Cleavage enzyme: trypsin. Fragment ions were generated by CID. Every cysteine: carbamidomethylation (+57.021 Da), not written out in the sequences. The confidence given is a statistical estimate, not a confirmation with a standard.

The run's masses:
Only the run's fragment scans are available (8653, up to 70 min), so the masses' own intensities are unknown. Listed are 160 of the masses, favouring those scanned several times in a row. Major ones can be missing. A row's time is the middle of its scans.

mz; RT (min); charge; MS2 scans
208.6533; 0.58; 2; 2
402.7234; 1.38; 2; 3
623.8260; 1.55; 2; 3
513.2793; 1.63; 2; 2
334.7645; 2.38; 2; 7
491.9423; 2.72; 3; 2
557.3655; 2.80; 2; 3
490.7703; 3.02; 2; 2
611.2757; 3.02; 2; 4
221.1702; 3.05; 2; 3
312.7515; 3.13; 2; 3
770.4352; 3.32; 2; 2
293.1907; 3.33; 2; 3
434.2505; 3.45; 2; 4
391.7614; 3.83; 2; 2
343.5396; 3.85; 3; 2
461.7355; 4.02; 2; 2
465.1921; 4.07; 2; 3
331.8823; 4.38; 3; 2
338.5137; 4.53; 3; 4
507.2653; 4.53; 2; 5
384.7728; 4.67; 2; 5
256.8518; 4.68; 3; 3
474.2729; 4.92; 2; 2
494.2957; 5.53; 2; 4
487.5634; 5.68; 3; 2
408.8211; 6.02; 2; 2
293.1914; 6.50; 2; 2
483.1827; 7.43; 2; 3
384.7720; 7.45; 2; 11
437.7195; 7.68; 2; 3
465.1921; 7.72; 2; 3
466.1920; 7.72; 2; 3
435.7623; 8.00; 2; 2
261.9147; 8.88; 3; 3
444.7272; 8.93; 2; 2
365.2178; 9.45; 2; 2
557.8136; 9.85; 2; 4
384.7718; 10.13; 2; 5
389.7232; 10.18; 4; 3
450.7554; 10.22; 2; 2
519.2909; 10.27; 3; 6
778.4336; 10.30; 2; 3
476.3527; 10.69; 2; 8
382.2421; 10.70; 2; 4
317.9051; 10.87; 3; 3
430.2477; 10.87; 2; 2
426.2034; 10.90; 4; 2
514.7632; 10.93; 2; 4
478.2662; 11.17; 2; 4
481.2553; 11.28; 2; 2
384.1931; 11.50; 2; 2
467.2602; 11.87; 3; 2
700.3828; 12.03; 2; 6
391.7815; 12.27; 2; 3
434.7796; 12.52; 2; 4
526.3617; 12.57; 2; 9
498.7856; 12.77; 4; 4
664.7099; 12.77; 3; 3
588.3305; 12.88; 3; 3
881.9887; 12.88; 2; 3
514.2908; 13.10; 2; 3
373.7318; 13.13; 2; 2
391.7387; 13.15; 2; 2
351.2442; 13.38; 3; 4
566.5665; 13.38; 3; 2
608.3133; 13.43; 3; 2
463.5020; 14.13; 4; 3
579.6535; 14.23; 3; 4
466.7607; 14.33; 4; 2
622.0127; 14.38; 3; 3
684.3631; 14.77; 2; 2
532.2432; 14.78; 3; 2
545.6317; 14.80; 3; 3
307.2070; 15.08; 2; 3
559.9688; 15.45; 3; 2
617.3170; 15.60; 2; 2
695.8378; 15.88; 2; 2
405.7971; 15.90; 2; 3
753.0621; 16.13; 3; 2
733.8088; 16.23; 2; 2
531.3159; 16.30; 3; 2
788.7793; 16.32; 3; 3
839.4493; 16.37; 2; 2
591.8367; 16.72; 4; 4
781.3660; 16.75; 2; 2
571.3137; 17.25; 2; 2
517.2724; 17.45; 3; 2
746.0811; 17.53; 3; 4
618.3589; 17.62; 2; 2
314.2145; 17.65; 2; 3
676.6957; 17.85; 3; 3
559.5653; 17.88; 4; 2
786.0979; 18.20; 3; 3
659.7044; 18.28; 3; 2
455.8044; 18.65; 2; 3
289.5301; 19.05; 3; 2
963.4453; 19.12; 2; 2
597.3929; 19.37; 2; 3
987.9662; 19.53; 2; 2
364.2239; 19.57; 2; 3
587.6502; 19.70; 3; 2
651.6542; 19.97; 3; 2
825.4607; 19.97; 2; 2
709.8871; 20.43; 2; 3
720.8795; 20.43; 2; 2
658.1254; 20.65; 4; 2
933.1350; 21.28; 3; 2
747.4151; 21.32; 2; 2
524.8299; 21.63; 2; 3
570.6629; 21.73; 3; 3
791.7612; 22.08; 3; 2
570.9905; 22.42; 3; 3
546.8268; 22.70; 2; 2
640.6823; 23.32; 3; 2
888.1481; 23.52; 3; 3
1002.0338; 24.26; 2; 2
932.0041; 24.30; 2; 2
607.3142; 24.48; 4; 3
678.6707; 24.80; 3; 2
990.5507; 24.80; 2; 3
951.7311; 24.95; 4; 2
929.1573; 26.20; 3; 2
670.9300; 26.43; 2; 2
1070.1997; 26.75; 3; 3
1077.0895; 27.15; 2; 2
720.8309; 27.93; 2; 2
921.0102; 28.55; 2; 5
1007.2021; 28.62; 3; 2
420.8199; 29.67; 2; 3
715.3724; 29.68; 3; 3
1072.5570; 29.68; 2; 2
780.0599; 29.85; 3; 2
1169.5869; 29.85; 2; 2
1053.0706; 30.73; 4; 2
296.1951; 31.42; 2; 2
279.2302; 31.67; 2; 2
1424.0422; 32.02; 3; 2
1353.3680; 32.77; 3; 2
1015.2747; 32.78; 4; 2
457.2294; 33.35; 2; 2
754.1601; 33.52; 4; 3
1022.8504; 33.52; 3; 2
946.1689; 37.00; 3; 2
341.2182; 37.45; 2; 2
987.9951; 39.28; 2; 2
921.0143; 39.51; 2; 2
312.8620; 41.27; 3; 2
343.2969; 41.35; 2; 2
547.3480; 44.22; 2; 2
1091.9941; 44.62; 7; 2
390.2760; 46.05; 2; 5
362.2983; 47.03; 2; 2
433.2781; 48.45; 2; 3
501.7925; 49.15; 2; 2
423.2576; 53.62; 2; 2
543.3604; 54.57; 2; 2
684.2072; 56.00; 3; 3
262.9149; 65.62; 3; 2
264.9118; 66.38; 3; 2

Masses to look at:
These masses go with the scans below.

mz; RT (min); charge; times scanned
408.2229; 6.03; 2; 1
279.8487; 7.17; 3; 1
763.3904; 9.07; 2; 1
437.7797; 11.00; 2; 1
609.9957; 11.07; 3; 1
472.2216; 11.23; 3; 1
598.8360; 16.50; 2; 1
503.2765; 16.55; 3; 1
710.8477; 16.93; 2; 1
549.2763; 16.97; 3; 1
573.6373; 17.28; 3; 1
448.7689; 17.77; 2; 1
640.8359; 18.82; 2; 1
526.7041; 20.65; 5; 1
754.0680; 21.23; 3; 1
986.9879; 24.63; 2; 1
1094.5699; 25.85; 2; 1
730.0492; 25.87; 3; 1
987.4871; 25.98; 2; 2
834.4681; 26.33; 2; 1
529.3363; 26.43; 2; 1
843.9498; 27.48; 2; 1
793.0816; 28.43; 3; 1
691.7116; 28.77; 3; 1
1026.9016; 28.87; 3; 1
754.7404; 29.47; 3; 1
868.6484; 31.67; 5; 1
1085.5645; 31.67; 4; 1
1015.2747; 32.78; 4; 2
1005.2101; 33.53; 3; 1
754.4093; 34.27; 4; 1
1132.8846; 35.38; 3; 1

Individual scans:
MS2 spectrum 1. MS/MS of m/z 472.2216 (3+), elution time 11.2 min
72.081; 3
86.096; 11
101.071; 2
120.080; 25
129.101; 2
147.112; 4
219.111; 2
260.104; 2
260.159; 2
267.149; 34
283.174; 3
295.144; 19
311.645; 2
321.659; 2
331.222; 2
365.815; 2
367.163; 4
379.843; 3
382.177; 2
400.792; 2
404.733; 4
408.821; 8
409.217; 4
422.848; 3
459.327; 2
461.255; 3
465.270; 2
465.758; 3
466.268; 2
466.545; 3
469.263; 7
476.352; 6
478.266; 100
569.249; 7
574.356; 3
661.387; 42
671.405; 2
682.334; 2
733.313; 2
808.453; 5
Identified fragments: imm L/I = 86.096; imm Q = 101.071; imm F = 120.080; b6(2+) = 367.163; y3 = 409.217; precursor-17(3+) = 466.545; y4 = 569.249; y5 = 682.334; b6 = 733.313
Top candidate: HHIGCQLCFSR (40%)

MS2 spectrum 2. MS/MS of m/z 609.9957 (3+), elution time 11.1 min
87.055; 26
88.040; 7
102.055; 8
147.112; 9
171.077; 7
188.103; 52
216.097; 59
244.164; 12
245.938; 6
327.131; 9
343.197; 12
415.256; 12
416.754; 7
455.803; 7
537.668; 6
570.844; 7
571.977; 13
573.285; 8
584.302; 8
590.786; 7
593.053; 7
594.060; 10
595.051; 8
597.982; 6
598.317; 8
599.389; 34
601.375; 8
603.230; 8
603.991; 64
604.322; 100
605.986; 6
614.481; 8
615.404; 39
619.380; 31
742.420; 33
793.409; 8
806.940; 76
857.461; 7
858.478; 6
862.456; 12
Identified fragments: a1 = 87.055; imm E = 102.055; y1 = 147.112; a2 = 188.103; b2 = 216.097; y2 = 244.164; b3-18 = 327.131; y8(2+) = 455.803; y10(2+) = 570.844; y15(3+) = 571.977; precursor-18(3+) = 603.991; precursor-17(3+) = 604.322; y13(2+) = 742.420; y14(2+) = 806.940; y15(2+) = 857.461
Top candidate: NTEEVDTEKKSPILPK (90%)

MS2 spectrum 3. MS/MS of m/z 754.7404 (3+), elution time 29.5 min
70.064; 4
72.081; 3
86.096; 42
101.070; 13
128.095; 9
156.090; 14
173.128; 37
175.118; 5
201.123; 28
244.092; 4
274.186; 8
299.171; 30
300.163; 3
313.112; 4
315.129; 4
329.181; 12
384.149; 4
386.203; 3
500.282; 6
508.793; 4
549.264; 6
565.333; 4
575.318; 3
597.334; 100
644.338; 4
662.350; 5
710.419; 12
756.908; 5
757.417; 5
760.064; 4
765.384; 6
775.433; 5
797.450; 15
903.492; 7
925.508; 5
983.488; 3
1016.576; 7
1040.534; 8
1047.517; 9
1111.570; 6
Identified fragments: none
Top candidate: no confident match

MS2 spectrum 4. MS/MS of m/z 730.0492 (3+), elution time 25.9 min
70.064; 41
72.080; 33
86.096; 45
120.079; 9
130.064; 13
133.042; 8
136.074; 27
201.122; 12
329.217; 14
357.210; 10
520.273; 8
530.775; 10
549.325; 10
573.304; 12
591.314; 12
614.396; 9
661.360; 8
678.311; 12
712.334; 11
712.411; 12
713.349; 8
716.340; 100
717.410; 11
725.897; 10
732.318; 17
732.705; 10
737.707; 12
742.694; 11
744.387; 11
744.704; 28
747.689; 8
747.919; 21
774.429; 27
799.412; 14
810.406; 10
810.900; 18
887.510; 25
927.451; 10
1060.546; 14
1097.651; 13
Identified fragments: imm P = 70.064; imm V = 72.080; imm L/I = 86.096; imm C(cam) = 133.042; imm Y = 136.074; internal SI = 201.122; a4 = 329.217; b4 = 357.210; b5 = 520.273; y9(2+) = 549.325; b6-18 = 573.304; b6 = 591.314; y5 = 614.396; y6 = 774.429; y13(2+) = 799.412; y7 = 887.510; y9 = 1097.651
Top candidate: VGSIYAPENCPILCINLVR (90%)

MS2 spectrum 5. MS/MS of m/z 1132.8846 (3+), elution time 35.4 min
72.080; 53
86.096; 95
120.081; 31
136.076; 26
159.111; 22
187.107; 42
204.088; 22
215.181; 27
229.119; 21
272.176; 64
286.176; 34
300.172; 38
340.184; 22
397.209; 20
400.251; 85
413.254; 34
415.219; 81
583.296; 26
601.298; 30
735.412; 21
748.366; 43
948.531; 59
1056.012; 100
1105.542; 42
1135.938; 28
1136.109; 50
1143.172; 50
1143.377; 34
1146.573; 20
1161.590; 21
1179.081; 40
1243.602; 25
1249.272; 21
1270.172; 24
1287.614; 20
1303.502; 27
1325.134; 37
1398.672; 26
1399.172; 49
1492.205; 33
Identified fragments: imm V = 72.080; imm L/I = 86.096; imm F = 120.081; imm Y = 136.076; a2 = 159.111; b2 = 187.107; internal VE = 229.119; b3 = 286.176; b4-18 = 397.209; b4 = 415.219; b5 = 601.298; b6 = 748.366; y19(2+) = 1056.012; y20(2+) = 1105.542; y21(2+) = 1179.081; y22(2+) = 1243.602; y23(2+) = 1325.134
Top candidate: SVVEWFYEFVPGAAFMLGFSERMDKNPSR (90%)

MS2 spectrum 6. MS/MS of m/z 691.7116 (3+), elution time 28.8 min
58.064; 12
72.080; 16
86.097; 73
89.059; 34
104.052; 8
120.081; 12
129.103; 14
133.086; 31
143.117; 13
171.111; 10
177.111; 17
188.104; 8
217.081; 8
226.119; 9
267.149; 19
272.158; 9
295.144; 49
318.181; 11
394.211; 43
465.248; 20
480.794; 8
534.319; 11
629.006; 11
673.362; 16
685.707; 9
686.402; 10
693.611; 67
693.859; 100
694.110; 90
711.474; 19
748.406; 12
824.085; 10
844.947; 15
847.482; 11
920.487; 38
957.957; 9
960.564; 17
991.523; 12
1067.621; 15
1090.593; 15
Identified fragments: imm V = 72.080; imm L/I = 86.097; y1-18 = 129.103; a2 = 143.117; b2 = 171.111; b3 = 272.158; y11(2+) = 673.362; precursor-18(3+) = 685.707; y14(2+) = 844.947
Top candidate: GLTLTELWEGLTVEDIRK (60%)

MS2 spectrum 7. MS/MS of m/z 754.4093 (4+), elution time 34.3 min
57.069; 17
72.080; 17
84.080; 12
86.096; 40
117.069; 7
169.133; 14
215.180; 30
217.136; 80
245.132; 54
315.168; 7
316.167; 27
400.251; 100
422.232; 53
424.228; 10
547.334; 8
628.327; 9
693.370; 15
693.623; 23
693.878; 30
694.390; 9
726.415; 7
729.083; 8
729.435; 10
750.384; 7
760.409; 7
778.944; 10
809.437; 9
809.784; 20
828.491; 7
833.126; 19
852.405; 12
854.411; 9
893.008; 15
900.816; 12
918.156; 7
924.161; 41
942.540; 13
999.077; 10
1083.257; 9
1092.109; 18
Identified fragments: imm V = 72.080; imm K-17 = 84.080; imm L/I = 86.096; a2 = 217.136; b2 = 245.132; b3 = 316.167; y4 = 547.334; y14(2+) = 778.944; y23(3+) = 809.437; y15(2+) = 828.491; y24(3+) = 833.126; y16(2+) = 893.008; y17(2+) = 942.540; y18(2+) = 999.077; y20(2+) = 1092.109
Top candidate: LMANSAGSVADLVEVGIRVEGLADVIMKR isolated at M+1 (70%); LMAN(deam)SAGSVADLVEVGIRVEGLADVIMKR (20%)
The extra dalton could be deamidation or an isotope peak.

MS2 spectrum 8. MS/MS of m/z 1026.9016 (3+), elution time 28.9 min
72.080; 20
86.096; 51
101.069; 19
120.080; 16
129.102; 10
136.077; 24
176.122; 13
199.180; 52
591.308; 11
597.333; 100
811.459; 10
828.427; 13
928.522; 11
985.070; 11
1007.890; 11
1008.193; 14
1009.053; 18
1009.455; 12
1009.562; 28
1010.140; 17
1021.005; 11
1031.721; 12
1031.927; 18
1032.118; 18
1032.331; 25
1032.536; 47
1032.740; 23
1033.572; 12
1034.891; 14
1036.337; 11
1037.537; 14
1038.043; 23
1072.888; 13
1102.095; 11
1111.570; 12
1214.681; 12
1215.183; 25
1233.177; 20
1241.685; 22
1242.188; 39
Identified fragments: imm V = 72.080; imm L/I = 86.096; imm Y = 136.077; y5 = 597.333; y10 = 1111.570; y22(2+) = 1233.177; b22(2+) = 1241.685; b22(2+) 13C = 1242.188
Top candidate: IAWKDPKTVQGYLIQILADQSLPPEVR (60%)

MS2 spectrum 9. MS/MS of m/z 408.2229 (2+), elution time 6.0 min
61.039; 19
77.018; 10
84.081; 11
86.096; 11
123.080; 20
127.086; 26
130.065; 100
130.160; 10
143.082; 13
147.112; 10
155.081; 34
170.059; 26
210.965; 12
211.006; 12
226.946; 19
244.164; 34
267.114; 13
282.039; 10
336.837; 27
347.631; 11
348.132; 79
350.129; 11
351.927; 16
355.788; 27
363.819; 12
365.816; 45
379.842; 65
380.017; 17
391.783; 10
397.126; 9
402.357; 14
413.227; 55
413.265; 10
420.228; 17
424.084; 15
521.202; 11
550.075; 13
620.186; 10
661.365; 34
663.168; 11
Identified fragments: none
Top candidate: not identified

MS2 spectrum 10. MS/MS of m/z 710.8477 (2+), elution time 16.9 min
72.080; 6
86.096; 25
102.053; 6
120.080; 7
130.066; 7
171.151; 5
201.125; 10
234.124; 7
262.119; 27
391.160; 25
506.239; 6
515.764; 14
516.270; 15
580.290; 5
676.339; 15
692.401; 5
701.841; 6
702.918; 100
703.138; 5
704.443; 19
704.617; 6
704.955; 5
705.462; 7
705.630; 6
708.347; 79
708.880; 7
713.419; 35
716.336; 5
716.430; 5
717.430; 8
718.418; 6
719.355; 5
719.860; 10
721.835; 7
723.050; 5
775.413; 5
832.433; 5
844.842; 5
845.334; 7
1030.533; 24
Identified fragments: imm V = 72.080; imm E = 102.053; imm F = 120.080; a2 = 234.124; b2 = 262.119; b3 = 391.160; y4 = 506.239; y10(2+) = 515.764; y10(2+) 13C = 516.270; y11(2+) = 580.290; y6 = 676.339; precursor-18(2+) = 701.841; y7 = 775.413; y8 = 832.433; y10 = 1030.533
Top candidate: FNEPTGVAVMEAR (99%)

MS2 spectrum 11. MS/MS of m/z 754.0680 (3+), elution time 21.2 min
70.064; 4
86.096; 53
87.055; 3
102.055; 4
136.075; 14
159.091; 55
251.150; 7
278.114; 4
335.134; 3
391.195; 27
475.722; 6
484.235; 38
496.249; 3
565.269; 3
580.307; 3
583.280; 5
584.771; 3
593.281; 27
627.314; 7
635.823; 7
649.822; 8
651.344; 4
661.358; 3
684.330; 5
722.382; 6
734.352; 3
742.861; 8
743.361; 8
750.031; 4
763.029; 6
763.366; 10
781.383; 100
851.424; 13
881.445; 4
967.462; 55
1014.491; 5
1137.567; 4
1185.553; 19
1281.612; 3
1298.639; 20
Identified fragments: imm P = 70.064; imm L/I = 86.096; imm N = 87.055; imm Y = 136.075; y6 = 661.358; y8 = 881.445
Top candidate: QKNPVLQQVACLGYSSVVNR (45%)

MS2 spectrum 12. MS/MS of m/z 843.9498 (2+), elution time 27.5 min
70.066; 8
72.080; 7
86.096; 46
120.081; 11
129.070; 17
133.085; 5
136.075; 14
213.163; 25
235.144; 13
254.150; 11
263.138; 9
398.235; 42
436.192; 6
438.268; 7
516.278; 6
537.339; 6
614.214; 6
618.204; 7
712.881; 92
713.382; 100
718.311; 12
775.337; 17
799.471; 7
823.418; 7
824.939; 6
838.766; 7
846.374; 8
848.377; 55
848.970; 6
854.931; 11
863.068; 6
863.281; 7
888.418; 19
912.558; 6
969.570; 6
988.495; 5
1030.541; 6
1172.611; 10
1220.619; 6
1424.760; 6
Identified fragments: imm P = 70.066; imm V = 72.080; imm L/I = 86.096; imm F = 120.081; imm Y = 136.075; a2 = 235.144; internal VPG = 254.150; b2 = 263.138; internal PGVAL = 438.268; b5 = 516.278; internal PGVALV = 537.339; y14(2+) = 712.881; y14(2+) 13C = 713.382; y6 = 718.311; y7 = 775.337; b8 = 799.471; y8 = 888.418; b9 = 912.558; b10 = 969.570; y14 = 1424.760
Top candidate: YVPGVALVLGFSEAHQ (75%)

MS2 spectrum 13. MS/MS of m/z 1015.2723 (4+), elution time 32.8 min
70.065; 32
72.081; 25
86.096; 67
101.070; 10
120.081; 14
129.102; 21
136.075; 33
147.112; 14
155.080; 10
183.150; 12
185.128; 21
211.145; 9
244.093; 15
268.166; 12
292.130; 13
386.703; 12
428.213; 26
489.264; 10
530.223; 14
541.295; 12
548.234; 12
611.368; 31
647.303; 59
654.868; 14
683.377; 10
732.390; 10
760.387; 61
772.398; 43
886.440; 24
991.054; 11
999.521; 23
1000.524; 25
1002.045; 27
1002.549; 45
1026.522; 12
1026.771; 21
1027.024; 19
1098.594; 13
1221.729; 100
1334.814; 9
Identified fragments: imm P = 70.065; imm V = 72.081; imm L/I = 86.096; imm Q = 101.070; imm F = 120.081; y1-18 = 129.102; imm Y = 136.075; y1 = 147.112; internal GP = 155.080; internal PI-28 = 183.150; b2 = 185.128; internal PI = 211.145; internal NE = 244.093; internal GPI = 268.166; internal YQ = 292.130; y6(2+) = 386.703; b4 = 428.213; y4 = 489.264; b5 = 541.295; y11(2+) = 654.868; y12(2+) = 683.377; y6 = 772.398; y7 = 886.440; y8 = 999.521; y8 13C = 1000.524; y9 = 1098.594
Top candidate: ALNEINQFYQKFPQYLQYLYQGPIVLNPWDQVK (90%)

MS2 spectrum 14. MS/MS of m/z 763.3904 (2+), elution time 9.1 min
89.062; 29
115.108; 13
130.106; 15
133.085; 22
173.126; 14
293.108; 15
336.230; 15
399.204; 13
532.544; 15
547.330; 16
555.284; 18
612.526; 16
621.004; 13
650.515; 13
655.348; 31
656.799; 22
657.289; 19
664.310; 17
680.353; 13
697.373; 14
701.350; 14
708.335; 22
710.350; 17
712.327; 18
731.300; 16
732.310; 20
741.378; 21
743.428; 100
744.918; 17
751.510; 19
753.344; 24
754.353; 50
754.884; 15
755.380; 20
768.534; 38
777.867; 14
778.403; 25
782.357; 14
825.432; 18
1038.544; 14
Identified fragments: y3 = 399.204; y11(2+) = 555.284; y13(2+) = 655.348; y7-17 = 680.353; y7 = 697.373; b7 = 701.350; precursor-17(2+) = 754.884; precursor-17(2+) 13C = 755.380; y8 = 825.432; y10 = 1038.544
Top candidate: TDTVANVQGAAVSHR (90%)

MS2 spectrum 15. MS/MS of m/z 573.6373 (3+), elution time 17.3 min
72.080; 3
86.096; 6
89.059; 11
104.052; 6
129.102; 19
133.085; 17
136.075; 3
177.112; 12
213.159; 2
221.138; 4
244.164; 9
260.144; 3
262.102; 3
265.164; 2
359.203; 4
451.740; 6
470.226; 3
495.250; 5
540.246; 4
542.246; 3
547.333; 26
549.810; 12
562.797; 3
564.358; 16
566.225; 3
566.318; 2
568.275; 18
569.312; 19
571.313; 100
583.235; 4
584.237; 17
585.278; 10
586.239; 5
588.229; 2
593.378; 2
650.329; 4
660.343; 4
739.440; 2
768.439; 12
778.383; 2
Identified fragments: imm L/I = 86.096; imm M = 104.052; imm Y = 136.075; y3 = 359.203; y5 = 650.329; b6 = 739.440; y6 = 778.383
Top candidate: IREILNMAQYQPSR (90%)

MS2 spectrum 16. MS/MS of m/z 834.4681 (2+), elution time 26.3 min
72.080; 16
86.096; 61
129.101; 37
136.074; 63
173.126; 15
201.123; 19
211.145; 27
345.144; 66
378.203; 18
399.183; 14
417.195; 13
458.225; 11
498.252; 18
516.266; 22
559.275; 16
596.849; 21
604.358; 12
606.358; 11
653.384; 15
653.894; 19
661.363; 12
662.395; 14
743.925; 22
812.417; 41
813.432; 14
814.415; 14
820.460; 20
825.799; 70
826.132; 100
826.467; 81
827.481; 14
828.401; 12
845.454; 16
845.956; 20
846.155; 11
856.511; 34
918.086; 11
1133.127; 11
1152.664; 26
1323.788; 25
Identified fragments: imm V = 72.080; imm L/I = 86.096; imm Y = 136.074; a2 = 173.126; b2 = 201.123; y2 = 345.144; internal TLY = 378.203; b4-18 = 399.183; b4 = 417.195; y3 = 458.225; b5-18 = 498.252; b5 = 516.266; y4 = 559.275; b12-18(2+) = 596.849; b13-18(2+) = 653.384; b13(2+) = 662.395; b14(2+) = 743.925; y7 = 812.417; b8 = 856.511; y10 = 1152.664; b13 = 1323.788
Top candidate: SIDTVIKVPGVTLYY (99%)

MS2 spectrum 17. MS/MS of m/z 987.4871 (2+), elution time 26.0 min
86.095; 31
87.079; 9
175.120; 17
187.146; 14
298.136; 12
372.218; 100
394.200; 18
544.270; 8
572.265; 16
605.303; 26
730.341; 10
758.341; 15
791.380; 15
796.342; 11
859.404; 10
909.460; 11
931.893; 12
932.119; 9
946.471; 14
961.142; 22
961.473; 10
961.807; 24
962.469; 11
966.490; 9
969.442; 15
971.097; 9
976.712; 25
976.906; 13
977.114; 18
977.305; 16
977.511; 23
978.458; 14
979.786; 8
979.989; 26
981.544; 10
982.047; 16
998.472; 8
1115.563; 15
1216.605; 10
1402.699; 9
Identified fragments: imm L/I = 86.095; y1 = 175.120; b3-18 = 298.136; a6 = 544.270; b6 = 572.265; y5 = 605.303; b7 = 758.341; y6 = 791.380; b8 = 859.404; b9-18 = 969.442; precursor-18(2+) = 978.458; y9 = 1115.563; y10 = 1216.605; y11 = 1402.699
Top candidate: N(deam)SIAGQWTQPVWMGELR (80%)

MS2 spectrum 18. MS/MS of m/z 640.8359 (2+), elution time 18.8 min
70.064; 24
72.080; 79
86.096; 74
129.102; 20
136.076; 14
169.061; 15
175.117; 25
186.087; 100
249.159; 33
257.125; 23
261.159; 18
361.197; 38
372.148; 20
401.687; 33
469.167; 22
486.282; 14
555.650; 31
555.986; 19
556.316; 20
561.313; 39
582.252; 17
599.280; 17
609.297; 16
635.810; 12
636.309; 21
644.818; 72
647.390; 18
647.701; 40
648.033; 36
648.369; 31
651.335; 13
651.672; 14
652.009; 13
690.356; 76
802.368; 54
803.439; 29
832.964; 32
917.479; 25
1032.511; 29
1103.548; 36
Identified fragments: none
Top candidate: not identified

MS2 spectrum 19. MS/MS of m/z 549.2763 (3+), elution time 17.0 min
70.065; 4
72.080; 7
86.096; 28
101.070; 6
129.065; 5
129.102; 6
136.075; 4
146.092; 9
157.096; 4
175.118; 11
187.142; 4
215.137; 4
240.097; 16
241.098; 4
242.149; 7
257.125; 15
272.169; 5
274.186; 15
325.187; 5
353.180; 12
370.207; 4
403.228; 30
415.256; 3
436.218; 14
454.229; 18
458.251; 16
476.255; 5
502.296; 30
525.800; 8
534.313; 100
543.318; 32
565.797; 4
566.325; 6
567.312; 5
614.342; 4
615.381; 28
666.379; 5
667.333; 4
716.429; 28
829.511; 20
Identified fragments: imm P = 70.065; imm L/I = 86.096; imm Y = 136.075; b3(2+) = 157.096; y1 = 175.118; y2 = 272.169; y3 = 458.251; b6-17 = 667.333
Top candidate: SPKLEEYHGFWPR (90%)

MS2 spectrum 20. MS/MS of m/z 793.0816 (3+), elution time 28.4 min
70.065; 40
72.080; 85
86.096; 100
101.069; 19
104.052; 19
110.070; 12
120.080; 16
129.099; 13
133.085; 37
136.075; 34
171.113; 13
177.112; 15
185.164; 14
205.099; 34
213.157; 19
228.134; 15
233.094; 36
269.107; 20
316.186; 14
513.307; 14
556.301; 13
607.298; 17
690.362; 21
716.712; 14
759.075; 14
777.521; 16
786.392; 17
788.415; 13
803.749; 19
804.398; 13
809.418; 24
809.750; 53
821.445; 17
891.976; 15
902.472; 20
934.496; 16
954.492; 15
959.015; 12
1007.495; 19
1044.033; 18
Identified fragments: imm P = 70.065; imm V = 72.080; imm L/I = 86.096; imm M = 104.052; imm H = 110.070; imm F = 120.080; imm Y = 136.075; a2 = 205.099; b2 = 233.094; y16(2+) = 902.472; y17(2+) = 959.015
Top candidate: TMLDLYASVIHFQSLPGVETR (60%)

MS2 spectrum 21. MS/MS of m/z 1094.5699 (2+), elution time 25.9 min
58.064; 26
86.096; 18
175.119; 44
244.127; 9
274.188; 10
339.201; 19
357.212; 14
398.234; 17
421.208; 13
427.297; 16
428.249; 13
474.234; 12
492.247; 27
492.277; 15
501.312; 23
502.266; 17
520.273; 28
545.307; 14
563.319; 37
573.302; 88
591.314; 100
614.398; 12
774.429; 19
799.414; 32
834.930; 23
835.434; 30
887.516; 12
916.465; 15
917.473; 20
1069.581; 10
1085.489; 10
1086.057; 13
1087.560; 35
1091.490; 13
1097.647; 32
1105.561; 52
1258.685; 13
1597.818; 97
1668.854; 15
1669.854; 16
Same neutral mass as scan 4, at another charge and at about the same time. The peaks in common include that scan's b4, b5, b6, y5, y6, y7, y9 and y13(2+).
Identified fragments: imm L/I = 86.096; y1 = 175.119; b3 = 244.127; y2 = 274.188; b4-18 = 339.201; b4 = 357.212; internal GSIY = 421.208; y4 = 501.312; b5-18 = 502.266; b5 = 520.273; a6 = 563.319; b6-18 = 573.302; b6 = 591.314; y5 = 614.398; y6 = 774.429; y13(2+) = 799.414; y14(2+) = 834.930; y14(2+) 13C = 835.434; y7 = 887.516; y15(2+) = 916.465; precursor-17(2+) = 1086.057; b10 = 1091.490; y9 = 1097.647; y13 = 1597.818; y14 = 1668.854; y14 13C = 1669.854
Top candidate: VGSIYAPENCPILCINLVR (99%)

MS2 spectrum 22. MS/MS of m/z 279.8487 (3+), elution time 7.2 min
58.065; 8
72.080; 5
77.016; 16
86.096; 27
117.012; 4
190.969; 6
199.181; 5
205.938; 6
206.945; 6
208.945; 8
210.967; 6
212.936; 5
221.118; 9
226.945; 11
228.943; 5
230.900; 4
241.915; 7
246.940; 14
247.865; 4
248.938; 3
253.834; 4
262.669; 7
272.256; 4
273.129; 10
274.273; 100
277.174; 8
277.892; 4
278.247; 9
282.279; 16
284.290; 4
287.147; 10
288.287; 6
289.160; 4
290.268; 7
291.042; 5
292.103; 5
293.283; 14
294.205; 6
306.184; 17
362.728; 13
Identified fragments: imm V = 72.080; imm L/I = 86.096; a2 = 199.181; y4(2+) = 262.669; y5(2+) = 306.184; y6(2+) = 362.728
Top candidate: LISHVIR (60%)

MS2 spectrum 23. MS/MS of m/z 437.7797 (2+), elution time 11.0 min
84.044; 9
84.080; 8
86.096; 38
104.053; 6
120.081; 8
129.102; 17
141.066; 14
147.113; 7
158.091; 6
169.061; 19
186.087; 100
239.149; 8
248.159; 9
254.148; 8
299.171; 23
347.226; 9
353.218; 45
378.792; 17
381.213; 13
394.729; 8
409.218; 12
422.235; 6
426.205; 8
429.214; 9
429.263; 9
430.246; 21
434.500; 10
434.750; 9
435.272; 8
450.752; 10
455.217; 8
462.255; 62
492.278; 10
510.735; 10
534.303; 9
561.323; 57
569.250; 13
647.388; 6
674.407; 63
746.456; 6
Identified fragments: imm K-17 = 84.080; imm L/I = 86.096; y1-17 = 158.091; precursor-17(2+) = 429.263; y4 = 534.303; y5 = 647.388; y6 = 746.456
Top candidate: KVIPYVR (75%)

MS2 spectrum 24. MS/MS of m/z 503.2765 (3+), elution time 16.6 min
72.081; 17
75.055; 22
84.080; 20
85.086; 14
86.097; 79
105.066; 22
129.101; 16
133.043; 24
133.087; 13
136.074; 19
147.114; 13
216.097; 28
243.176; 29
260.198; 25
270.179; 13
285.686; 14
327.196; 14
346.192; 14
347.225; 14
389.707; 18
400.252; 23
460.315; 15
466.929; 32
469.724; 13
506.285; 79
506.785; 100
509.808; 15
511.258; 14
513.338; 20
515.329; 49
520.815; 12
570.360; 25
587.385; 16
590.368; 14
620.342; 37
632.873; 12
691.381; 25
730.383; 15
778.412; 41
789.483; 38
Identified fragments: imm K-17 = 84.080; imm L/I = 86.097; y1-18 = 129.101; imm C(cam) = 133.043; y1 = 147.114; y2 = 260.198; b6(2+) = 285.686; y6(2+) = 346.192; y3 = 347.225; y7(2+) = 389.707; b4 = 400.252; y4 = 460.315; y8(2+) = 469.724; b5 = 513.338; b6 = 570.360; y5 = 620.342; y6 = 691.381; b7 = 730.383; y7 = 778.412
Top candidate: KLASLGCSACLSLK (90%)

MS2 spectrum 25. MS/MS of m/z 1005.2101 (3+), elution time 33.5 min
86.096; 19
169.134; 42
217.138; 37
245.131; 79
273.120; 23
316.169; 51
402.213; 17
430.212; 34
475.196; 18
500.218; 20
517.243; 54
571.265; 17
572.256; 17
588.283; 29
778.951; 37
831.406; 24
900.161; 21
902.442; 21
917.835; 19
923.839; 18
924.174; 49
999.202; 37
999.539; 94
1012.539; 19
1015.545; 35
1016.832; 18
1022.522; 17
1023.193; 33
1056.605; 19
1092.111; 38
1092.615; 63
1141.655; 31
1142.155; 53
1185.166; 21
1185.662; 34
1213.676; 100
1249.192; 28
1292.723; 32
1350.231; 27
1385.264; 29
Identified fragments: imm L/I = 86.096; a2 = 217.138; b2 = 245.131; internal ANS = 273.120; b3 = 316.169; b4 = 430.212; b5-17 = 500.218; b5 = 517.243; b6-17 = 571.265; b6 = 588.283; y14(2+) = 778.951; b9 = 831.406; y26(3+) = 900.161; b10 = 902.442; y27(3+) = 923.839; y27(3+) 13C = 924.174; precursor-18(3+) = 999.202; precursor-17(3+) = 999.539; y19(2+) = 1056.605; y20(2+) = 1092.111; y20(2+) 13C = 1092.615; y21(2+) = 1141.655; y21(2+) 13C = 1142.155; y22(2+) = 1185.166; y22(2+) 13C = 1185.662; y23(2+) = 1213.676; y24(2+) = 1249.192; y25(2+) = 1292.723; y27(2+) = 1385.264
Top candidate: LMANSAGSVADLVEVGIRVEGLADVIMKR (90%)

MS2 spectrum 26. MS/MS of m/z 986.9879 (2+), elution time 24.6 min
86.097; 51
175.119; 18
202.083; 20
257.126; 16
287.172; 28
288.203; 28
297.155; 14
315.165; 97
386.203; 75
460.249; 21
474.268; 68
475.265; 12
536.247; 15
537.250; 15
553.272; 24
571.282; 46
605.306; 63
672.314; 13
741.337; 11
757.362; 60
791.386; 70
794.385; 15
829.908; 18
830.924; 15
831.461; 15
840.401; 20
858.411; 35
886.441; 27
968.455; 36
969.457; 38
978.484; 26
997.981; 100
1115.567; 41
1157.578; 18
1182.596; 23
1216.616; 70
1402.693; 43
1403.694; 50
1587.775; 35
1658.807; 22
Identified fragments: imm L/I = 86.097; y1 = 175.119; b2 = 202.083; internal AGQ = 257.126; a3 = 287.172; y2 = 288.203; b3-18 = 297.155; b3 = 315.165; b4 = 386.203; y4 = 474.268; b6-18 = 553.272; b6 = 571.282; y5 = 605.306; b7 = 757.362; y6 = 791.386; y13(2+) = 794.385; y14(2+) = 829.908; b8-18 = 840.401; b8 = 858.411; y15(2+) = 886.441; b9-18 = 968.455; b9-18 13C = 969.457; precursor-17(2+) = 978.484; y9 = 1115.567; b11 = 1182.596; y10 = 1216.616; y11 = 1402.693; y11 13C = 1403.694; y13 = 1587.775; y14 = 1658.807
Top candidate: NSIAGQWTQPVWMGELR (98%)

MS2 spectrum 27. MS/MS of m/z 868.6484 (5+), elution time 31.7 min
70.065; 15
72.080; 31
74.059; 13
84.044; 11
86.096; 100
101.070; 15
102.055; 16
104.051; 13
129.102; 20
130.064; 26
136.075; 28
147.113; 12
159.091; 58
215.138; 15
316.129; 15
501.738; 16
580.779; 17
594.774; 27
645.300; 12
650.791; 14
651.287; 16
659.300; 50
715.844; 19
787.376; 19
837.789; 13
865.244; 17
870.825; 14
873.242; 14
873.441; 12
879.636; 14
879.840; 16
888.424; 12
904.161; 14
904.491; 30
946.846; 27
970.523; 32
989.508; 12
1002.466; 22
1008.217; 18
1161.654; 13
Identified fragments: imm P = 70.065; imm V = 72.080; y1(2+) = 74.059; imm E-18 = 84.044; imm L/I = 86.096; imm Q = 101.070; imm E = 102.055; imm M = 104.051; y1-18 = 129.102; y1 = 147.113; imm W = 159.091; internal LT = 215.138; internal WE = 316.129; b8(2+) = 501.738; b9(2+) = 594.774; b10-17(2+) = 650.791; b10-17(2+) 13C = 651.287; b10(2+) = 659.300; b11(2+) = 715.844; b6 = 787.376; precursor-17(5+) = 865.244; b7 = 888.424; y25(3+) = 904.161; y25(3+) 13C = 904.491; y26(3+) = 946.846; y27(3+) = 970.523; b8 = 1002.466; y28(3+) = 1008.217; y10 = 1161.654
Top candidate: MERQELTNWEIAQTVLVALHSSSPTQEVMEEATLIVKK (90%)

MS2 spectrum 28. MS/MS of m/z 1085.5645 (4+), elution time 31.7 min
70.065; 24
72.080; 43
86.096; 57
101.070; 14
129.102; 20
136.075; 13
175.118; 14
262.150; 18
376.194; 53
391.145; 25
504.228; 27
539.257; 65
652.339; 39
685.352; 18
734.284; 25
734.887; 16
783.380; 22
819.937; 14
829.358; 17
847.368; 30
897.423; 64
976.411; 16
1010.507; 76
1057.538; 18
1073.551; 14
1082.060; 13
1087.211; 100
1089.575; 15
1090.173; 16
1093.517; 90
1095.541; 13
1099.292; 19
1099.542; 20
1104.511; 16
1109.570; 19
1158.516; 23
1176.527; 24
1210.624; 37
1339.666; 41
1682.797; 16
Identified fragments: imm P = 70.065; imm V = 72.080; imm L/I = 86.096; imm Q = 101.070; y1-18 = 129.102; y19(2+) = 1057.538
Top candidate: MERQELTNWEIAQTVLVALHSSSPTQEVMEEATLIVKK (60%)

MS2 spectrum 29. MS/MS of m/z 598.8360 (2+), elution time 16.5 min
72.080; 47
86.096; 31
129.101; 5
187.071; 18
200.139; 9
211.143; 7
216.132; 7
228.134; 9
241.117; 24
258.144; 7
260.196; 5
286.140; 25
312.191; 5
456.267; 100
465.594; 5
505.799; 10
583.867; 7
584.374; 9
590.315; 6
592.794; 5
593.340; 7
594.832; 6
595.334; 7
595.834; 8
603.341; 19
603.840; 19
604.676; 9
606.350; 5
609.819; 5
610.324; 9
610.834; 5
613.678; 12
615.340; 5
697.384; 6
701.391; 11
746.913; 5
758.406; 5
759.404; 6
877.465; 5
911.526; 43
Identified fragments: none
Top candidate: no peptide assigned

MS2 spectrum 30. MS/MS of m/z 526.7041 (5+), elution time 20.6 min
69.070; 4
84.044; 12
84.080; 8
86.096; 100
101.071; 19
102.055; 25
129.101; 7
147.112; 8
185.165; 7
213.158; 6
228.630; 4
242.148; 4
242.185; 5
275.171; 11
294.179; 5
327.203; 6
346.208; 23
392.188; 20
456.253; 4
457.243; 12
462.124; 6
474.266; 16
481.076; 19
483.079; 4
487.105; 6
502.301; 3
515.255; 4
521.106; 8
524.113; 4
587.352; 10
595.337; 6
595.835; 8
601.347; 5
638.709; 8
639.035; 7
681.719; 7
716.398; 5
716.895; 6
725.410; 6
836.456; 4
Identified fragments: imm E-18 = 84.044; imm K-17 = 84.080; imm L/I = 86.096; imm Q = 101.071; imm E = 102.055; y1-18 = 129.101; y1 = 147.112; a2 = 185.165; b2 = 213.158; internal IQ = 242.148; internal LK = 242.185; y3 = 275.171; y6(2+) = 294.179; y4 = 346.208; y5-17 = 457.243; y5 = 474.266; b9(2+) = 502.301; y6 = 587.352; b11(2+) = 595.337; b11(2+) 13C = 595.835; b17(3+) = 638.709; b18(3+) = 681.719; y7 = 716.398
Top candidate: IVLKPVHTDADIEKIQLEIQAGAK (90%)

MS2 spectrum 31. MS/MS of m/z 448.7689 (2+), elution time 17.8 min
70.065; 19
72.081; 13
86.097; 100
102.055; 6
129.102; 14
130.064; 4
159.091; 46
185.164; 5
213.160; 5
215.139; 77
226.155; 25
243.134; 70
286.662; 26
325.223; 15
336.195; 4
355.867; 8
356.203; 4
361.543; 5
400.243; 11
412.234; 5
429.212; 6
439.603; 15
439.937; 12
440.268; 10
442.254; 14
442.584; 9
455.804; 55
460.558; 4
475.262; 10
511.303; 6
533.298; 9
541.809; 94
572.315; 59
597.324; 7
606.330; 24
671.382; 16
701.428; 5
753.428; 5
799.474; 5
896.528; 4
Identified fragments: imm P = 70.065; imm V = 72.081; b2 = 226.155; y5(2+) = 286.662; b3 = 325.223; y6(2+) = 336.195; y7(2+) = 400.243; y4 = 475.262; y5 = 572.315; b6-17 = 606.330; y6 = 671.382; y7 = 799.474; precursor = 896.528
Top candidate: PKVPSNVR (95%)

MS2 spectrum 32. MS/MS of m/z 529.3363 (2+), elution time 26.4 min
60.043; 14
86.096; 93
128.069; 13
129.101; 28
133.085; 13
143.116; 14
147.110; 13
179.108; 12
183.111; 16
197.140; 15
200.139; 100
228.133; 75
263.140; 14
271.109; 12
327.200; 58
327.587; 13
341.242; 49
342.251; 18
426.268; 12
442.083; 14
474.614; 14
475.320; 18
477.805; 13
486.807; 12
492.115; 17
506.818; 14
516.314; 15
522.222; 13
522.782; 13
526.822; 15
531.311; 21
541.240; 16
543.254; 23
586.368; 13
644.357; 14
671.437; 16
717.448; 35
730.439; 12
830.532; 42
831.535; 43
Identified fragments: imm S = 60.043; imm L/I = 86.096; y1-18 = 129.101; y1 = 147.110; a2 = 200.139; b2 = 228.133; y4 = 475.320; y6 = 717.448; y7 = 830.532; y7 13C = 831.535
Top candidate: NILELSLKK (98%)

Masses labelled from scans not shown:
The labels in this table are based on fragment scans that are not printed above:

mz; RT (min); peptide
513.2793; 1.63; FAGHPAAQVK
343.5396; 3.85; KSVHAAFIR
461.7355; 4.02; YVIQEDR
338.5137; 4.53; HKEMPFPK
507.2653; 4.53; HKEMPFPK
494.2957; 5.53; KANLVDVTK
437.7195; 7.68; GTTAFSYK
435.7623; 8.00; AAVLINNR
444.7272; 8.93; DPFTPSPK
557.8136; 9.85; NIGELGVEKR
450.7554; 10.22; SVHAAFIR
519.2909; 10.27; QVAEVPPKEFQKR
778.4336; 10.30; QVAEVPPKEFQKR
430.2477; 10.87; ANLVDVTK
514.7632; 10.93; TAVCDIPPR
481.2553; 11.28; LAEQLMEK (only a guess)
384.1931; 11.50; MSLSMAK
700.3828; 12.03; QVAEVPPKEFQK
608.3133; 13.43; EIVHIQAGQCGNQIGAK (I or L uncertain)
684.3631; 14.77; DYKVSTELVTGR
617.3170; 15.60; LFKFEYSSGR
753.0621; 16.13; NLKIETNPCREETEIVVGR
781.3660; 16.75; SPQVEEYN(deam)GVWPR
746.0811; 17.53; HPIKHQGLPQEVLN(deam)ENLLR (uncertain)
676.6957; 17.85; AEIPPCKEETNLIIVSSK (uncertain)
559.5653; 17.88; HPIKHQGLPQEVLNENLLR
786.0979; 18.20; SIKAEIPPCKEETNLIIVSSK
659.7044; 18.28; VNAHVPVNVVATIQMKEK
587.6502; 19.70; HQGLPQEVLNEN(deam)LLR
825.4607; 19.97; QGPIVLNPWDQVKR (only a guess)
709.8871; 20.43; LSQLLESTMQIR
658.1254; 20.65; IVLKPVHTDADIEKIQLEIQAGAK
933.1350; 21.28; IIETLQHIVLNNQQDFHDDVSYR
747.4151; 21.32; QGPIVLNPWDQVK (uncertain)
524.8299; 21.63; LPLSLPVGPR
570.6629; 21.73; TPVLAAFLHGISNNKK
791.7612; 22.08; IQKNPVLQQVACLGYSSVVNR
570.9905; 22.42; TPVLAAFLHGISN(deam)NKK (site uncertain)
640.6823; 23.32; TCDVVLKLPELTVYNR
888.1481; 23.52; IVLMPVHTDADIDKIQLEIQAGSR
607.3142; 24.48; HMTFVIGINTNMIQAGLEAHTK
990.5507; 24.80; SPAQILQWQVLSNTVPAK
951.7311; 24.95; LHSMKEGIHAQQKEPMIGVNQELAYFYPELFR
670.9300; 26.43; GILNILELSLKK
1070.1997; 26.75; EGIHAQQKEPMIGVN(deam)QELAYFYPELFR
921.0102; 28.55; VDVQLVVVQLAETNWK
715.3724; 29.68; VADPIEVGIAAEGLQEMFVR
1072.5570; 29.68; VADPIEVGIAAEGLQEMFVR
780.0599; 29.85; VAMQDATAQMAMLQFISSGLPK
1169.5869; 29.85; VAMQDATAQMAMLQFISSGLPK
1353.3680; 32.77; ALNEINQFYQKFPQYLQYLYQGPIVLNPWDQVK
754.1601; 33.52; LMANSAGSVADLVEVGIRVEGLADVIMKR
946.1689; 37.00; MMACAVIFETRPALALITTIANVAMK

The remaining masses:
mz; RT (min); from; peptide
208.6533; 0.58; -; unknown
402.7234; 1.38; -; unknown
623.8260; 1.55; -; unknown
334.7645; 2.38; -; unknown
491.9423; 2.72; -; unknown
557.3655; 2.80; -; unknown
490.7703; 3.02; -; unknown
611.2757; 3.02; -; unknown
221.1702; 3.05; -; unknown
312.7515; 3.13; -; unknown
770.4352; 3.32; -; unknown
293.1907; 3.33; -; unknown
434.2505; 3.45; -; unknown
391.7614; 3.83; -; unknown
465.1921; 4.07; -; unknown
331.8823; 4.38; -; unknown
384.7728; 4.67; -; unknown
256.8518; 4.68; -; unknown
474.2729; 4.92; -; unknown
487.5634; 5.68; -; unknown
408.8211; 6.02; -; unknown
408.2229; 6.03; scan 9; unknown
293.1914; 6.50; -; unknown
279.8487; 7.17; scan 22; LISHVIR (uncertain)
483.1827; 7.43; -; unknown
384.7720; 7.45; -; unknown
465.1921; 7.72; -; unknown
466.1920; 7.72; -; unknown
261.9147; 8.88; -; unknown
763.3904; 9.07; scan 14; TDTVANVQGAAVSHR
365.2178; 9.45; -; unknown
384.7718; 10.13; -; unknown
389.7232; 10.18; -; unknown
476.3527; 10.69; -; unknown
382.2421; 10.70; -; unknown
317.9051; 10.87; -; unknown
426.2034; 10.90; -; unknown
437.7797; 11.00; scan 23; KVIPYVR (uncertain)
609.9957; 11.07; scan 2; NTEEVDTEKKSPILPK
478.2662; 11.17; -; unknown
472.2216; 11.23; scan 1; HHIGCQLCFSR (only a guess)
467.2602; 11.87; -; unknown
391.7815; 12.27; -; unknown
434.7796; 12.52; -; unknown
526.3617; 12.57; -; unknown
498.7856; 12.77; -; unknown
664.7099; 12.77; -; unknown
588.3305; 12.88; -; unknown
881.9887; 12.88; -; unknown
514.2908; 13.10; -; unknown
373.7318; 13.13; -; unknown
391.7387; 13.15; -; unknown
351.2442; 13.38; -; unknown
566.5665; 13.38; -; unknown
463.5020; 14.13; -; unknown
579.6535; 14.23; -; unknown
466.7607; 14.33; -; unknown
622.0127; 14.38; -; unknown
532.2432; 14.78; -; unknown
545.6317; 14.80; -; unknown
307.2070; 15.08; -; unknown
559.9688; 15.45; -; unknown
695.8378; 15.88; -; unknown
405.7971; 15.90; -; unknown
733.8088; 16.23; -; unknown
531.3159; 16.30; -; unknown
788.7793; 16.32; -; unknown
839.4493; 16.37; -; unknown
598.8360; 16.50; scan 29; unknown
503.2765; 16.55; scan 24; KLASLGCSACLSLK
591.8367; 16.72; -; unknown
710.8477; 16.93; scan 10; FNEPTGVAVMEAR
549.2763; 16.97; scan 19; SPKLEEYHGFWPR
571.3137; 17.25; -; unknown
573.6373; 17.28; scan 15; IREILNMAQYQPSR
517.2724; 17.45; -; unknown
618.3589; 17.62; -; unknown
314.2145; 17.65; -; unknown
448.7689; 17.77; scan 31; PKVPSNVR
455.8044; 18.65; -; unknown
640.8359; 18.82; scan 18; unknown
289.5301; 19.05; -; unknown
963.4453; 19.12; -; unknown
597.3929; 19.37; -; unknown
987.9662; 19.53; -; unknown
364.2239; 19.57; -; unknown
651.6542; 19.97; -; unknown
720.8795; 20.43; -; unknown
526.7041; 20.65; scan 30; IVLKPVHTDADIEKIQLEIQAGAK
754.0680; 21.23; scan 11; QKNPVLQQVACLGYSSVVNR (only a guess)
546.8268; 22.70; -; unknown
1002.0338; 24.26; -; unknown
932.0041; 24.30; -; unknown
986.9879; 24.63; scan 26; NSIAGQWTQPVWMGELR
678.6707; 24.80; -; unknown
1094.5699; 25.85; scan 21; VGSIYAPENCPILCINLVR
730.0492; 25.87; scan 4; VGSIYAPENCPILCINLVR
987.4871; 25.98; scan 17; N(deam)SIAGQWTQPVWMGELR (uncertain)
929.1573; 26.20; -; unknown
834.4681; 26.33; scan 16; SIDTVIKVPGVTLYY
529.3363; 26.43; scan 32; NILELSLKK
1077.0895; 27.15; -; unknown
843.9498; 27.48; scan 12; YVPGVALVLGFSEAHQ (uncertain)
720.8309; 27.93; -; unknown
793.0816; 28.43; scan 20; TMLDLYASVIHFQSLPGVETR (uncertain)
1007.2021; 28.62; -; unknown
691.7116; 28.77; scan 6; GLTLTELWEGLTVEDIRK (uncertain)
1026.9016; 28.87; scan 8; IAWKDPKTVQGYLIQILADQSLPPEVR (uncertain)
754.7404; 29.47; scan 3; unknown
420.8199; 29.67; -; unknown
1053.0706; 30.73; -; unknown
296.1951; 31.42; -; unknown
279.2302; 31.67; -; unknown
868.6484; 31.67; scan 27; MERQELTNWEIAQTVLVALHSSSPTQEVMEEATLIVKK
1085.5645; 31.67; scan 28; MERQELTNWEIAQTVLVALHSSSPTQEVMEEATLIVKK (uncertain)
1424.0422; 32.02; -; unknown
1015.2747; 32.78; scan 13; ALNEINQFYQKFPQYLQYLYQGPIVLNPWDQVK
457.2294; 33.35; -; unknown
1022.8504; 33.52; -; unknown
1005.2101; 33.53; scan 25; LMANSAGSVADLVEVGIRVEGLADVIMKR
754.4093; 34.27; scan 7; LMANSAGSVADLVEVGIRVEGLADVIMKR isolated at M+1 (uncertain)
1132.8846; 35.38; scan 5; SVVEWFYEFVPGAAFMLGFSERMDKNPSR
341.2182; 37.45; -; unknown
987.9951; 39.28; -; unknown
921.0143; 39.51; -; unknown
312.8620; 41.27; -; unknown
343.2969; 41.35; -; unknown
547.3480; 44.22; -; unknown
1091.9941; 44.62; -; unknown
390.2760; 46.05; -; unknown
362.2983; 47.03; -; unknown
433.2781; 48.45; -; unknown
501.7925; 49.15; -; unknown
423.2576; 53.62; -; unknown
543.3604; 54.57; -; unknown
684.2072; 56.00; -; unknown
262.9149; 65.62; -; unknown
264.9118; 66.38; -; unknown